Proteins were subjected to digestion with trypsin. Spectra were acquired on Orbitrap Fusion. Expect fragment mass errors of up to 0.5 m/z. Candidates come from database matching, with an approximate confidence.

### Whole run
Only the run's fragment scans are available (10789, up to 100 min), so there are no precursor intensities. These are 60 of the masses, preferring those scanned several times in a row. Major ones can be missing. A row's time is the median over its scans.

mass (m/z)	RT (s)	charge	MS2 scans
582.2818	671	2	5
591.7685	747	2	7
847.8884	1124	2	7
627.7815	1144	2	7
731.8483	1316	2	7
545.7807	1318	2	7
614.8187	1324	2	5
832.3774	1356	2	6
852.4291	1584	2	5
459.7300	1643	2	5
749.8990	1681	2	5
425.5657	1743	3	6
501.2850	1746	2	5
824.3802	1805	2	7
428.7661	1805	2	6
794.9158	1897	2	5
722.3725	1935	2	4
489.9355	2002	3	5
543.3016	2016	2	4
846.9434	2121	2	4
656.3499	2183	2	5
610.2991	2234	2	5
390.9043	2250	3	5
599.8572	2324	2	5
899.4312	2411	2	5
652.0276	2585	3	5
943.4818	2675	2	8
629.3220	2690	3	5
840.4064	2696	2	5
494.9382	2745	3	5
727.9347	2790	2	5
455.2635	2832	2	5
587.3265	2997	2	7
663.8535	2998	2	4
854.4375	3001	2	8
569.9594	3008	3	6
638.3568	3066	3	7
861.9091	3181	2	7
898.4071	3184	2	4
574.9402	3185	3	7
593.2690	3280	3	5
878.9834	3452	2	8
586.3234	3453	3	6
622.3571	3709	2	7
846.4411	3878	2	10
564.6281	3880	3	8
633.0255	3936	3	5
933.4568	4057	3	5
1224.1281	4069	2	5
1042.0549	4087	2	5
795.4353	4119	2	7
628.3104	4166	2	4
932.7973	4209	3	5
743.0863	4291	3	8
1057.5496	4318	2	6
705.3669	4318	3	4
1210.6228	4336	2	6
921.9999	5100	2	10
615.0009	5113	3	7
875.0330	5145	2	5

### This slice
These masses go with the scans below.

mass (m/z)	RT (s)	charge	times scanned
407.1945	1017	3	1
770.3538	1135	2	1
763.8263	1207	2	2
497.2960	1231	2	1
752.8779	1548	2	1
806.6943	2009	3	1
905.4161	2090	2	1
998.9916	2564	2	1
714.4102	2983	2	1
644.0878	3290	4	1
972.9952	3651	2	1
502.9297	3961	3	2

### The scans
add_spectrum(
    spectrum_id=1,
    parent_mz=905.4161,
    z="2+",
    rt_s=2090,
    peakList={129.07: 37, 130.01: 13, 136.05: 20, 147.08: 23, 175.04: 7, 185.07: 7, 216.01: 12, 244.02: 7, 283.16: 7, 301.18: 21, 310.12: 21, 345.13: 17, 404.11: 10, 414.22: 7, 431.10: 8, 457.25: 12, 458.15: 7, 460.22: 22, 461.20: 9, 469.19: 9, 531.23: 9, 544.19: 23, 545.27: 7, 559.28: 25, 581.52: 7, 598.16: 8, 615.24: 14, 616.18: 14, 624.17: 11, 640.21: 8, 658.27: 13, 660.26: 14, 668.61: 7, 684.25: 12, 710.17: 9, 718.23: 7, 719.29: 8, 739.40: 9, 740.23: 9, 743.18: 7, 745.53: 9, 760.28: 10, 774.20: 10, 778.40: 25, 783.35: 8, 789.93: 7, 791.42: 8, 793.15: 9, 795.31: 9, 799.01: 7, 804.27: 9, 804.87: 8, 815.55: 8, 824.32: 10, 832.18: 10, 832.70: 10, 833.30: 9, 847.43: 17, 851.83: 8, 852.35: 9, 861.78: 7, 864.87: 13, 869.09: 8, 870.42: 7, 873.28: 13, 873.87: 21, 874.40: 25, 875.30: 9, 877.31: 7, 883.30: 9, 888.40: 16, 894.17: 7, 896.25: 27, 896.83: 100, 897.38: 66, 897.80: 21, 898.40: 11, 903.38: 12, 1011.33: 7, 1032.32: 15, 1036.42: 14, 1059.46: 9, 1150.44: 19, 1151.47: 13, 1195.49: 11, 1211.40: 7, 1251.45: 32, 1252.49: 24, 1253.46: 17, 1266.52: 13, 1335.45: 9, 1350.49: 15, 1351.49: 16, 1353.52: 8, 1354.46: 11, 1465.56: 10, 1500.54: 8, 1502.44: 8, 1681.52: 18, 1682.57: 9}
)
Assigned peaks: y1 at 147.08, y2 at 310.12, y3 at 457.25, y4 at 544.19, y5 at 615.24, y6 at 778.40, y8 at 1036.42, y9 at 1150.44, y10 at 1251.45, y11 at 1350.49, y12 at 1465.56, y14 at 1681.52, b2 at 216.01, b3 at 345.13, b4 at 460.22, b5 at 559.28, b6 at 660.26, b7 at 774.20, b8 at 903.38, b9 at 1032.32, b10 at 1195.49, b11 at 1266.52, b12 at 1353.52, b13 at 1500.54, y1-H2O at 129.07, y6-H2O at 760.28, b12-H2O at 1335.45, a5 at 531.23, parent-H2O++ at 896.83, parent-NH3++ at 897.38, Y immonium at 136.05, b4 13C at 461.20, y4 13C at 545.27, y9 13C at 1151.47, y10 13C at 1252.49, y14 13C at 1682.57
Putative peptide: KSEDVTNEEYASFYK
Assignment confidence: high
Lower-ranked matches: none found

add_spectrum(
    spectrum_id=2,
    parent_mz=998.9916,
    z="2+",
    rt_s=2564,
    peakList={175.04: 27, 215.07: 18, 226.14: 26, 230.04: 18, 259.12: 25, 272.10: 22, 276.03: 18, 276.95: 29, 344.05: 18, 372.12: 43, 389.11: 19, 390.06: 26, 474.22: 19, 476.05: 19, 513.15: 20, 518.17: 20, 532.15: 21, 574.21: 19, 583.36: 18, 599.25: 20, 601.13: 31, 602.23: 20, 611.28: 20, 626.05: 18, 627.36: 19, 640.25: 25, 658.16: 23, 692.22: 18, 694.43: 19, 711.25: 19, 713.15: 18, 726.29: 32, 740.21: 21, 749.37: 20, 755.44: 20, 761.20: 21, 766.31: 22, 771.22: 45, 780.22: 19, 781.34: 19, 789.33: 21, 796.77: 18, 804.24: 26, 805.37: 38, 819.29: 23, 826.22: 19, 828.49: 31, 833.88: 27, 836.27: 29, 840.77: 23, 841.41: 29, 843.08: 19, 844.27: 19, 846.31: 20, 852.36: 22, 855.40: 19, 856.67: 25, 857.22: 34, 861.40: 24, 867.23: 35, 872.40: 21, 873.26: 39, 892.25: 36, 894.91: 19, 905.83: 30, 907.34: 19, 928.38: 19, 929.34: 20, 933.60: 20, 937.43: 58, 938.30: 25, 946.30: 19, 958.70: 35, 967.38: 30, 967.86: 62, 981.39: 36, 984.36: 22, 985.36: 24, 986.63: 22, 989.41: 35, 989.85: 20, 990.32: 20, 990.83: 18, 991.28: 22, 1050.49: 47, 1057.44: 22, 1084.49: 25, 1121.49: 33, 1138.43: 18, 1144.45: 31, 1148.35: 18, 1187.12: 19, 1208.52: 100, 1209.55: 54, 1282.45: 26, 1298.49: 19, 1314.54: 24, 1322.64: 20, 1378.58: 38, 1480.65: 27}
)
Assigned peaks: y1 at 175.04, y5 at 574.21, y8 at 937.43, y9 at 1050.49, y10 at 1121.49, y11 at 1208.52, y13 at 1378.58, b2 at 276.95, b3 at 390.06, b4 at 518.17, b7 at 789.33, y7-NH3 at 805.37, b3-H2O at 372.12, b5-H2O at 601.13, b6-H2O at 658.16, b7-H2O at 771.22, b9-H2O at 929.34, parent-H2O++ at 989.85, y8 13C at 938.30, y11 13C at 1209.55
Putative peptide: EM[Oxidation]IQTGISAIDTM[Oxidation]NSVVR
Assignment confidence: high
Lower-ranked matches: none found

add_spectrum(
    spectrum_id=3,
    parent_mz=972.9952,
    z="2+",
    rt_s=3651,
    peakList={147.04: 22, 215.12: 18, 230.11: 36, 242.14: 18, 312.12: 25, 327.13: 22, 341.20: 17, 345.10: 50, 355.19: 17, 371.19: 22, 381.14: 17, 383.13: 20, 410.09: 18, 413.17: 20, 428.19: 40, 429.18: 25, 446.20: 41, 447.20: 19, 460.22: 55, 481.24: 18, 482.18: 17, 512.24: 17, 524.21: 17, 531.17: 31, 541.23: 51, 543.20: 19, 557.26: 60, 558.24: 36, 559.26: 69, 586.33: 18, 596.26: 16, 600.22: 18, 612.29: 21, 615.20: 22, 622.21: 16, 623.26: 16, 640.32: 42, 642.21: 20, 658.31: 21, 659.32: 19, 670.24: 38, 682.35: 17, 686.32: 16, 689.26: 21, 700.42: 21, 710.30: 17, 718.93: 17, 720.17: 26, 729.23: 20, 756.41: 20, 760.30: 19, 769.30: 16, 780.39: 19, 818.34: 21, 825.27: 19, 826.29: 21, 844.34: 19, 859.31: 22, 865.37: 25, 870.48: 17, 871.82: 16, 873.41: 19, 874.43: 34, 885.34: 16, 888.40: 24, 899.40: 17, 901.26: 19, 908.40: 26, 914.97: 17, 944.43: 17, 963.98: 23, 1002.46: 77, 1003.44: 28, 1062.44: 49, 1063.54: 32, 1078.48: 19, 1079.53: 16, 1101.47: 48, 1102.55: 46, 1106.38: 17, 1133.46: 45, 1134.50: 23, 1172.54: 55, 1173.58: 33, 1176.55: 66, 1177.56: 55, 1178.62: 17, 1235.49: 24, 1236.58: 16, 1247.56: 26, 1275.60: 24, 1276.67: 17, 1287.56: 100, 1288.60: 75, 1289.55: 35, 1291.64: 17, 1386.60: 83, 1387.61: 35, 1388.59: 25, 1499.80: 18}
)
Assigned peaks: y1 at 147.04, y4 at 460.22, y8 at 873.41, y9 at 1002.46, y10 at 1101.47, y11 at 1172.54, y12 at 1287.56, y14 at 1499.80, b2 at 230.11, b3 at 345.10, b4 at 446.20, b6 at 658.31, b8 at 844.34, y2-H2O at 242.14, y3-H2O at 371.19, b3-H2O at 327.13, b4-H2O at 428.19, b5-H2O at 541.23, b6-H2O at 640.32, b8-H2O at 826.29, y5 or b5 at 559.26, y13 or b13 at 1386.60, parent-H2O++ at 963.98, y9 13C at 1003.44, y11 13C at 1173.58, y12 13C at 1288.60
Putative peptide: TQDTLVDAVENAEVAEIK
Assignment confidence: high
Lower-ranked matches: none found

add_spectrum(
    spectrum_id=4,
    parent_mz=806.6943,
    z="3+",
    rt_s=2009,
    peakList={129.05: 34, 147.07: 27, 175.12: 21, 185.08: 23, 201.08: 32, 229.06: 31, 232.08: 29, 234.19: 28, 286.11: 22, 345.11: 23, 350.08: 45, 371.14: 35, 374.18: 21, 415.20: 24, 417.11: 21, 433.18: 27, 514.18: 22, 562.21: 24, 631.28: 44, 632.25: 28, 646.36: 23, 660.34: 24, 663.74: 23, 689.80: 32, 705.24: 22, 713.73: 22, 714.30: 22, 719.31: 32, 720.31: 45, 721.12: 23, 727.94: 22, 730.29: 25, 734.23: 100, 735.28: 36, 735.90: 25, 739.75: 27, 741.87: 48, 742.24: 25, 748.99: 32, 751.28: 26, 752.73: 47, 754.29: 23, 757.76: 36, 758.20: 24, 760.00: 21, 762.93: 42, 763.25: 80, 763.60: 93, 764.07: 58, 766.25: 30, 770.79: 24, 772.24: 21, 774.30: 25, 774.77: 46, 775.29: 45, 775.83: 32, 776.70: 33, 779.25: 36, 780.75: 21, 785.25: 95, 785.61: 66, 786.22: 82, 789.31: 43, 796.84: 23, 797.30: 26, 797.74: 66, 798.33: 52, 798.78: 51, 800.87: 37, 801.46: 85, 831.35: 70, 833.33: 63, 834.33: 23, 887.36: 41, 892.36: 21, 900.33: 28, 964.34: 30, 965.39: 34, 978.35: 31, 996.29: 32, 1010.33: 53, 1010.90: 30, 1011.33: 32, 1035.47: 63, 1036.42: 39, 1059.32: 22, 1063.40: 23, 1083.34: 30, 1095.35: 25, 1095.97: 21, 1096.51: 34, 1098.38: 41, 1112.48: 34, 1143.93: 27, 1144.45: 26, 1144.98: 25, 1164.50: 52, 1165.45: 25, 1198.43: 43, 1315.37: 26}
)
Assigned peaks: y1 at 147.07, y2 at 234.19, y4 at 433.18, y5 at 562.21, y7 at 734.23, y8 at 833.33, y8++ at 417.11, y9 at 996.29, y10 at 1083.34, y11 at 1198.43, y12++ at 663.74, y13++ at 727.94, y14++ at 785.25, y16++ at 887.36, y18++ at 1010.33, y20++ at 1095.35, y21++ at 1143.93, y21+++ at 763.25, b2 at 229.06, b3 at 286.11, b9 at 964.34, y1-H2O at 129.05, y3-NH3 at 345.11, y4-H2O at 415.20, a2 at 201.08, parent-H2O+++ at 800.87, y7 13C at 735.28, y8 13C at 834.33
Putative peptide: MPGIM[Oxidation]VGM[Oxidation]DQKDSYVGDEAQSK
Assignment confidence: high
Lower-ranked matches: none found

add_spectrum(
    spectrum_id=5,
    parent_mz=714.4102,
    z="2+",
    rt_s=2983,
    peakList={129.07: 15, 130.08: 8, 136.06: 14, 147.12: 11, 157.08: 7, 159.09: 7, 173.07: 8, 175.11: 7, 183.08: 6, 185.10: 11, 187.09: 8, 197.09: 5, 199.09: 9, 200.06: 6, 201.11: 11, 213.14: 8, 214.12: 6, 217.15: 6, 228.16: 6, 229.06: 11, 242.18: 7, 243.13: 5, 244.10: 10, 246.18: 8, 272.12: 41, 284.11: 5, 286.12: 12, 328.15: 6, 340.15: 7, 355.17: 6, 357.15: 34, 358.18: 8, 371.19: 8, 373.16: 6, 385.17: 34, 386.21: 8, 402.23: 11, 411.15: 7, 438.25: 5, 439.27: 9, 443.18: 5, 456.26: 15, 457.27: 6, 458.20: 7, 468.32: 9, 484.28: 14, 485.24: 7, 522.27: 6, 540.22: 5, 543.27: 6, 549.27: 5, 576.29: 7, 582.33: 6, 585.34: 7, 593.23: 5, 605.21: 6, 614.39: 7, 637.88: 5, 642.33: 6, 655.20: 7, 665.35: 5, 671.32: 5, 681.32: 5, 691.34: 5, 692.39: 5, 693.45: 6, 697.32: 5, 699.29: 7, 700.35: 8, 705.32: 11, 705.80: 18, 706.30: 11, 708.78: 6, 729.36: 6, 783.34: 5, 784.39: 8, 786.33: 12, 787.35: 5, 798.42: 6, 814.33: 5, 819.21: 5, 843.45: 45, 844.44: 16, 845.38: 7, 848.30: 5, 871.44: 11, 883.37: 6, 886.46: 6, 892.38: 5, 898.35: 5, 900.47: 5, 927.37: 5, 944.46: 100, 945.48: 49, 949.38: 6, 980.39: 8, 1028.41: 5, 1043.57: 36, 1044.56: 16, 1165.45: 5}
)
Assigned peaks: none
Putative peptide: none found

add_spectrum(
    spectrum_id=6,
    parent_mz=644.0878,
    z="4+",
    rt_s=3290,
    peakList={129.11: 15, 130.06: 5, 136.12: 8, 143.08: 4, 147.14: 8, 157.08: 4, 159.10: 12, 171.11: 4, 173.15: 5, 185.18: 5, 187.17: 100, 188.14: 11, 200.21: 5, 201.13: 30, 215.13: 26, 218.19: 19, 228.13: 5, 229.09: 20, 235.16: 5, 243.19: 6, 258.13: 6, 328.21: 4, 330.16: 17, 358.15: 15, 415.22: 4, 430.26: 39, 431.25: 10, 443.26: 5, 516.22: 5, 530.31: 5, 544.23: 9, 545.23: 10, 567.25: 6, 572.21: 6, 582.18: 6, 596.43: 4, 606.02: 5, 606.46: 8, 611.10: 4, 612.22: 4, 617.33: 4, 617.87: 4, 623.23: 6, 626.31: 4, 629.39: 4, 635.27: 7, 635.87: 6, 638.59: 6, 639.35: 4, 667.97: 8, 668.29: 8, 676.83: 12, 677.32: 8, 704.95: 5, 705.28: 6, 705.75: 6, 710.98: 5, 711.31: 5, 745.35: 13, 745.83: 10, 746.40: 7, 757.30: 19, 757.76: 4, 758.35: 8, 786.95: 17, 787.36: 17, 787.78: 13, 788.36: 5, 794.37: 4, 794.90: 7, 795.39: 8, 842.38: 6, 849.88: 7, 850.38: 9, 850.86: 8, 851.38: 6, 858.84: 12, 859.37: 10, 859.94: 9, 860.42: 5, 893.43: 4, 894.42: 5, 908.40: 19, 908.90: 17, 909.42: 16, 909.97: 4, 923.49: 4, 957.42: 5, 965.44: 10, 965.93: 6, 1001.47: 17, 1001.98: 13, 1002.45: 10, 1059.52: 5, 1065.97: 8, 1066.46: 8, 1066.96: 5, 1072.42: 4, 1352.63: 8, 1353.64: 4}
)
Assigned peaks: y1 at 147.14, y2 at 218.19, y4 at 430.26, y5 at 545.23, y7 at 757.30, y13 at 1352.63, y13++ at 676.83, y14++ at 745.35, y15++ at 794.90, y16++ at 858.84, y17++ at 908.40, y18++ at 1001.47, y19++ at 1065.97, b2 at 215.13, b3 at 330.16, b4 at 443.26, b5 at 572.21, y1-H2O at 129.11, y2-NH3 at 201.13, a2 at 187.17, y13-H2O++ or y18+++ at 667.97, y21+++ or b14-NH3++ at 787.36, W immonium at 159.10, y4 13C at 431.25, y13 13C at 1353.64
Putative peptide: TIDLEWVQVHPTGLVKPDDPDAK
Assignment confidence: high
Lower-ranked matches: none found

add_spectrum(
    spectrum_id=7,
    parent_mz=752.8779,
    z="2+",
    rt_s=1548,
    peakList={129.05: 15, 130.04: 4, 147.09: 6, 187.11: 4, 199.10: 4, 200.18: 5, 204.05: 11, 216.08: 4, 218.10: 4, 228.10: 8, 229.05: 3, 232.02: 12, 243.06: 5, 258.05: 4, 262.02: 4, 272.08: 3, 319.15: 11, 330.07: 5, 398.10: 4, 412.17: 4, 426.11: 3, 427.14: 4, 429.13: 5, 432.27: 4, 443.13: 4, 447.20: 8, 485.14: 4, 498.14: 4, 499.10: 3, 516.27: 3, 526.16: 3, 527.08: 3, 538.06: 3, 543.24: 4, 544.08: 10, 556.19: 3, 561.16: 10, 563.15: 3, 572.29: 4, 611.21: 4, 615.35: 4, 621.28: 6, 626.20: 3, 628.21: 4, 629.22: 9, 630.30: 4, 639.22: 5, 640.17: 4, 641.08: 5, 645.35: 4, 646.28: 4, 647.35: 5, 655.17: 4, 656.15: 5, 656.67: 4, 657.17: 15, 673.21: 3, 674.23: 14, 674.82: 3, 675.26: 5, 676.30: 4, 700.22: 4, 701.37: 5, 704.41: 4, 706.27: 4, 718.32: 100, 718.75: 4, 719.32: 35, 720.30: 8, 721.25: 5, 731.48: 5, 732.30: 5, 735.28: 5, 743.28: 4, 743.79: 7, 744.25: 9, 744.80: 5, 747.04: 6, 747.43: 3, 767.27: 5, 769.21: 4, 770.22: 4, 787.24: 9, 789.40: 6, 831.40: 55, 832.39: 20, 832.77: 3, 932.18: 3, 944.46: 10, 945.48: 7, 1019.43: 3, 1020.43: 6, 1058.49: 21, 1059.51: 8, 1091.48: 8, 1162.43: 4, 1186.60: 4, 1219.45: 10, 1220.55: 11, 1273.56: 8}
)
Assigned peaks: y1 at 147.09, y2 at 218.10, y7 at 621.28, y8 at 718.32, y9 at 831.40, y10 at 944.46, y12 at 1186.60, y13 at 1273.56, b2 at 232.02, b3 at 319.15, b5 at 561.16, b6 at 674.23, b7 at 787.24, y1-H2O at 129.05, y2-H2O at 200.18, y3-NH3 at 272.08, y6-H2O at 516.27, y8-H2O at 700.22, y8-NH3 at 701.37, b5-H2O at 543.24, b5-NH3 at 544.08, b6-H2O at 656.15, b6-NH3 at 657.17, b7-H2O at 769.21, b7-NH3 at 770.22, a2 at 204.05, y11 or b10 at 1058.49, y9 13C at 832.39, y10 13C at 945.48
Putative peptide: C[Carbamidomethyl]ASQNIIPSSTGAAK
Assignment confidence: high
Lower-ranked matches: none found

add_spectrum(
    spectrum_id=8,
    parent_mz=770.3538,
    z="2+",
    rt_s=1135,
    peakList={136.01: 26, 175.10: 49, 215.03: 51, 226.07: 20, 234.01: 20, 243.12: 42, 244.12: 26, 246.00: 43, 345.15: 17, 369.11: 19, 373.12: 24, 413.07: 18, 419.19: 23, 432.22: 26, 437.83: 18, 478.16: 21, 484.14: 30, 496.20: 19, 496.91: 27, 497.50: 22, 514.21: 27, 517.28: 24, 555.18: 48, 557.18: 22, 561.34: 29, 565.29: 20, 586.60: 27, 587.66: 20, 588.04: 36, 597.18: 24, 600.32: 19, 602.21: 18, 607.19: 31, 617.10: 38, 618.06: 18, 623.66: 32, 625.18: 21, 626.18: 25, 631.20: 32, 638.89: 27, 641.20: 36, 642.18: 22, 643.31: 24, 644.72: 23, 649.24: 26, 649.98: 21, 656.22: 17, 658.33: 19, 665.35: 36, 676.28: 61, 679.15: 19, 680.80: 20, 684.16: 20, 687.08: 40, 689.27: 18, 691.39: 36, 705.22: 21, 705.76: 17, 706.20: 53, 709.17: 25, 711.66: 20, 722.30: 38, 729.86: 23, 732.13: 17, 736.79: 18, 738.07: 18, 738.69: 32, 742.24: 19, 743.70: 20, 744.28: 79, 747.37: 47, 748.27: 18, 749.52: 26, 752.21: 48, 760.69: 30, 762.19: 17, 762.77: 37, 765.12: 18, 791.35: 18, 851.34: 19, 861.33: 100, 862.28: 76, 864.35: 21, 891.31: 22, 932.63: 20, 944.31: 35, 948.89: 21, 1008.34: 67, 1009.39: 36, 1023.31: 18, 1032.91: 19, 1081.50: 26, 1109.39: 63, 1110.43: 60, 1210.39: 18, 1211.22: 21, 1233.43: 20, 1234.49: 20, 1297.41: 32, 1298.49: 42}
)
Assigned peaks: y1 at 175.10, y2 at 246.00, y3 at 345.15, y4 at 432.22, y5 at 561.34, y6 at 676.28, y7 at 747.37, y8 at 861.33, y9 at 1008.34, y10 at 1109.39, y10++ at 555.18, y11 at 1210.39, y12 at 1297.41, y12++ at 649.24, y13++ at 705.76, b2 at 243.12, b6 at 679.15, b8 at 864.35, b4-H2O at 413.07, b5-H2O at 514.21, a2 at 215.03, y7 13C at 748.27, y9 13C at 1009.39
Putative peptide: ELSTTM[Oxidation]NADESVAR
Assignment confidence: high
Lower-ranked matches: none found

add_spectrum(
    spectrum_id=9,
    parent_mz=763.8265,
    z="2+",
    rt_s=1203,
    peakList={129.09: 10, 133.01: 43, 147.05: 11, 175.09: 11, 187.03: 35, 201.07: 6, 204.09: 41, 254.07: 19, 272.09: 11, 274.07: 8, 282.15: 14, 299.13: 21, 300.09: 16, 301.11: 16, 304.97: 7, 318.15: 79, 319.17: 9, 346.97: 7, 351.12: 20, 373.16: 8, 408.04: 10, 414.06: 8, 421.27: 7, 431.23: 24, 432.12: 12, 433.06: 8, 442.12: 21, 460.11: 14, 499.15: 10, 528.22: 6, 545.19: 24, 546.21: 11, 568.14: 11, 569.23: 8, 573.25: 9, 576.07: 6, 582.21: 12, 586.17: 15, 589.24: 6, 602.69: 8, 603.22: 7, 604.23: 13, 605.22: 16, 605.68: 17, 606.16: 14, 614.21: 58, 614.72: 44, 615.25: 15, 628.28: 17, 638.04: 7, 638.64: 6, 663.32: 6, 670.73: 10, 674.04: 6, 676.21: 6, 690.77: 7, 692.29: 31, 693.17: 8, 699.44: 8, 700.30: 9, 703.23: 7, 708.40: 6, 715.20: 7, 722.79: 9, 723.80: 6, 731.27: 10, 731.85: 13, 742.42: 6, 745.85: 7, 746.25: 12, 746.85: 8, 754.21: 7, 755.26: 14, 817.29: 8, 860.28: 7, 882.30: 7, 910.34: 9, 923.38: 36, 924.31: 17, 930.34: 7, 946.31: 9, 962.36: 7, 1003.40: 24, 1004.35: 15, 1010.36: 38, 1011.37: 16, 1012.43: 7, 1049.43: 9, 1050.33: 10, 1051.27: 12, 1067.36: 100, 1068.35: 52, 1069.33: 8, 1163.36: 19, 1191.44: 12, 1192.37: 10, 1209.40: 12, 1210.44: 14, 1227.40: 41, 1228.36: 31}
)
Assigned peaks: y1 at 147.05, y2 at 204.09, y3 at 318.15, y4 at 431.23, y5 at 545.19, y6 at 692.29, y8 at 923.38, y9 at 1010.36, y10 at 1067.36, y11 at 1227.40, y11++ at 614.21, y12++ at 670.73, y13++ at 699.44, b2 at 187.03, b4 at 460.11, b6 at 604.23, b11 at 1209.40, y1-H2O at 129.09, y5-NH3 at 528.22, y10-H2O at 1049.43, y11-NH3 at 1210.44, b3-H2O at 282.15, b4-H2O at 442.12, b5-H2O at 499.15, b6-H2O at 586.17, b7-H2O at 746.25, b8-H2O at 817.29, b11-H2O at 1191.44, a3 at 272.09, y5 13C at 546.21, y6 13C at 693.17, y8 13C at 924.31, y9 13C at 1011.37, y10 13C at 1068.35, y11 13C at 1228.36
Putative peptide: EGIC[Carbamidomethyl]GSC[Carbamidomethyl]AM[Oxidation]NINGK
Assignment confidence: high
Lower-ranked matches: none found

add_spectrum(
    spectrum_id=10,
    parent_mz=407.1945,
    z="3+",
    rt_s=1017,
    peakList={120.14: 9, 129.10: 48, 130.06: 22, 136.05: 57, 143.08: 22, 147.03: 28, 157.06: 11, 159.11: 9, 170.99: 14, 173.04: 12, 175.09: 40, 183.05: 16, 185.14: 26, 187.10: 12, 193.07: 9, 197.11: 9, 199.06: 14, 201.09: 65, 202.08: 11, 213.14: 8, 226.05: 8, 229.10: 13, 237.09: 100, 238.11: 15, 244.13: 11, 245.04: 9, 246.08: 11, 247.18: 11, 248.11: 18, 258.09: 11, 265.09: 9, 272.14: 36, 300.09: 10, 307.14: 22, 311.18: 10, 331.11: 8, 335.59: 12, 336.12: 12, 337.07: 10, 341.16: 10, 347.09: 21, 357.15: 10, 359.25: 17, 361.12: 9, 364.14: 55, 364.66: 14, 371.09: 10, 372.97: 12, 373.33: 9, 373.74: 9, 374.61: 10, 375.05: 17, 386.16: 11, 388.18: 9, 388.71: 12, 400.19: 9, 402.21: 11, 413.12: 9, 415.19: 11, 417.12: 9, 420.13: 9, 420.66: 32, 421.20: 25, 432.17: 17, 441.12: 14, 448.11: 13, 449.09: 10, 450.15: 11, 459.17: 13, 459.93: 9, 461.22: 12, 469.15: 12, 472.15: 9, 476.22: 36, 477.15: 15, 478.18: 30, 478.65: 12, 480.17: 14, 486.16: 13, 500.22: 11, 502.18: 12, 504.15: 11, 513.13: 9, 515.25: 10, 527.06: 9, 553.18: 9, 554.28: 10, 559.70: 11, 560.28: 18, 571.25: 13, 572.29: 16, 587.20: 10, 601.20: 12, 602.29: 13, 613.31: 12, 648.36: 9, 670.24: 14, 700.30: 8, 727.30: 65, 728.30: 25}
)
Assigned peaks: y1 at 175.09, y2 at 246.08, y3 at 347.09, y4 at 476.22, y5 at 613.31, y5++ at 307.14, y6 at 670.24, y6++ at 335.59, y7 at 727.30, y7++ at 364.14, y8++ at 420.66, y9++ at 478.18, y10++ at 559.70, b2 at 265.09, a2 at 237.09, Y immonium at 136.05, y4 13C at 477.15, y7 13C at 728.30
Putative peptide: TYDLGGHETAR
Assignment confidence: high
Lower-ranked matches: none found

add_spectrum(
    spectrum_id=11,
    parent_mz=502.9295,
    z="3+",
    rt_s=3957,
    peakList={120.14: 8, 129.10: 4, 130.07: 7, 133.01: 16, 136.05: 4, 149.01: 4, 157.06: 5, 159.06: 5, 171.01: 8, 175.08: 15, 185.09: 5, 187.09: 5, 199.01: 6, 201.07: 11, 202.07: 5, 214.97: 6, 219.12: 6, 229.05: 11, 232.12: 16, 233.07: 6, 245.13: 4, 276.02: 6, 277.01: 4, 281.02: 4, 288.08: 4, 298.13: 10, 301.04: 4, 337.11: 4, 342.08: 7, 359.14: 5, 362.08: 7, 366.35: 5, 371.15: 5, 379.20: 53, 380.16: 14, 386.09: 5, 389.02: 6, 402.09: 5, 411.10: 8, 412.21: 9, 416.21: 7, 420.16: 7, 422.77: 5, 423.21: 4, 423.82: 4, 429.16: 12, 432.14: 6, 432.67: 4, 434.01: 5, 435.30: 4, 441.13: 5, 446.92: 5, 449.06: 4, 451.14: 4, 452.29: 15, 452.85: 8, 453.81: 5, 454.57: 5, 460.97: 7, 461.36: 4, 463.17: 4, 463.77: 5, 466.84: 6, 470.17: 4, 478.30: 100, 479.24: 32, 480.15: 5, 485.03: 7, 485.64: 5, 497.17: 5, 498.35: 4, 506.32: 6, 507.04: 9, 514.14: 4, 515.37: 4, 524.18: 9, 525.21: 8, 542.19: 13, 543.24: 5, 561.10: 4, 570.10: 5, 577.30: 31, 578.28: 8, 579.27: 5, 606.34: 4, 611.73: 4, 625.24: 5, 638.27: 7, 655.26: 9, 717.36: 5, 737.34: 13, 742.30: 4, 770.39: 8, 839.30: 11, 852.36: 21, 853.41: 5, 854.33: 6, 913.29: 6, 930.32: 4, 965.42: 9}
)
Assigned peaks: y1 at 175.08, y2 at 232.12, y3 at 379.20, y4 at 478.30, y5 at 577.30, y6 at 737.34, y7 at 852.36, y8 at 965.42, b2 at 171.01, b4 at 342.08, b5 at 429.16, b6 at 542.19, b7 at 655.26, b8 at 770.39, b9 at 930.32, b5-H2O at 411.10, b5-NH3 at 412.21, b6-H2O at 524.18, F immonium at 120.14, y3 13C at 380.16, y4 13C at 479.24, b6 13C at 543.24, y5 13C at 578.28, y7 13C at 853.41
Putative peptide: LGGNSLLDC[Carbamidomethyl]VVFGR
Assignment confidence: high
Lower-ranked matches: none found

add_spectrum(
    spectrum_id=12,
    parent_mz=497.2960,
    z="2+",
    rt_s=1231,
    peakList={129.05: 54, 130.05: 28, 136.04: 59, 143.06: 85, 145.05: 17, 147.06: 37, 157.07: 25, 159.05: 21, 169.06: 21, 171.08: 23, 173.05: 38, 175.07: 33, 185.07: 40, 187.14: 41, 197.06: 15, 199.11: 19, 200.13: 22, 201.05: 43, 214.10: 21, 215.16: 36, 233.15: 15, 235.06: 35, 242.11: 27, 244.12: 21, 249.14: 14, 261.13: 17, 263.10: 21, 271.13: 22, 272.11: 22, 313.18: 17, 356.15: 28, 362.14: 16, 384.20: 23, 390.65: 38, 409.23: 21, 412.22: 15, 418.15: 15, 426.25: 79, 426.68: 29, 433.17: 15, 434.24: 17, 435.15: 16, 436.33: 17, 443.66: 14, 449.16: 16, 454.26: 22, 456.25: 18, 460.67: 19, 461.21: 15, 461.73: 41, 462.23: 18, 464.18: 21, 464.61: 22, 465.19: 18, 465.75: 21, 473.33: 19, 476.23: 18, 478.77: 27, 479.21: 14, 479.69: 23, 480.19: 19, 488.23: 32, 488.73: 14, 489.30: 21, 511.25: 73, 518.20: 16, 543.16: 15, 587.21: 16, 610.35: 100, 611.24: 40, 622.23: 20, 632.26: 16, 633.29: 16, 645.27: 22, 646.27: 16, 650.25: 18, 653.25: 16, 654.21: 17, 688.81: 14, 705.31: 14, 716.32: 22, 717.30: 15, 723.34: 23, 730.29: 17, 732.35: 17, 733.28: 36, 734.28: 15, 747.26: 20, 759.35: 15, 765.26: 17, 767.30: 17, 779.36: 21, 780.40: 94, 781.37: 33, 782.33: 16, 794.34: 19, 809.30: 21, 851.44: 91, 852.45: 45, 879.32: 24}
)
Assigned peaks: y1 at 147.06, y4 at 454.26, y5 at 511.25, y6 at 610.35, y7 at 723.34, y8 at 780.40, y8++ at 390.65, y9 at 851.44, y9++ at 426.25, y10++ at 461.73, b2 at 143.06, b3 at 214.10, b4 at 271.13, b5 at 384.20, y1-H2O at 129.05, y2-H2O at 242.11, b9-H2O at 716.32, parent-H2O++ at 488.23, y6 13C at 611.24, y8 13C at 781.37, y9 13C at 852.45
Putative peptide: AAAGLVGHGLK
Assignment confidence: high
Lower-ranked matches: none found

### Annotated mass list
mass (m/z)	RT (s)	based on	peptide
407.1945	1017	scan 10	TYDLGGHETAR
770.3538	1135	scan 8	ELSTTM[Oxidation]NADESVAR
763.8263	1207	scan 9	EGIC[Carbamidomethyl]GSC[Carbamidomethyl]AM[Oxidation]NINGK
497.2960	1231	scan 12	AAAGLVGHGLK
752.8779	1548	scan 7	C[Carbamidomethyl]ASQNIIPSSTGAAK
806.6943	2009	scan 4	MPGIM[Oxidation]VGM[Oxidation]DQKDSYVGDEAQSK
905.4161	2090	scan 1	KSEDVTNEEYASFYK
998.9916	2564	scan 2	EM[Oxidation]IQTGISAIDTM[Oxidation]NSVVR
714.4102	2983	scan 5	no label
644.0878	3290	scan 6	TIDLEWVQVHPTGLVKPDDPDAK
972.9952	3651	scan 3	TQDTLVDAVENAEVAEIK
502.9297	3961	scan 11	LGGNSLLDC[Carbamidomethyl]VVFGR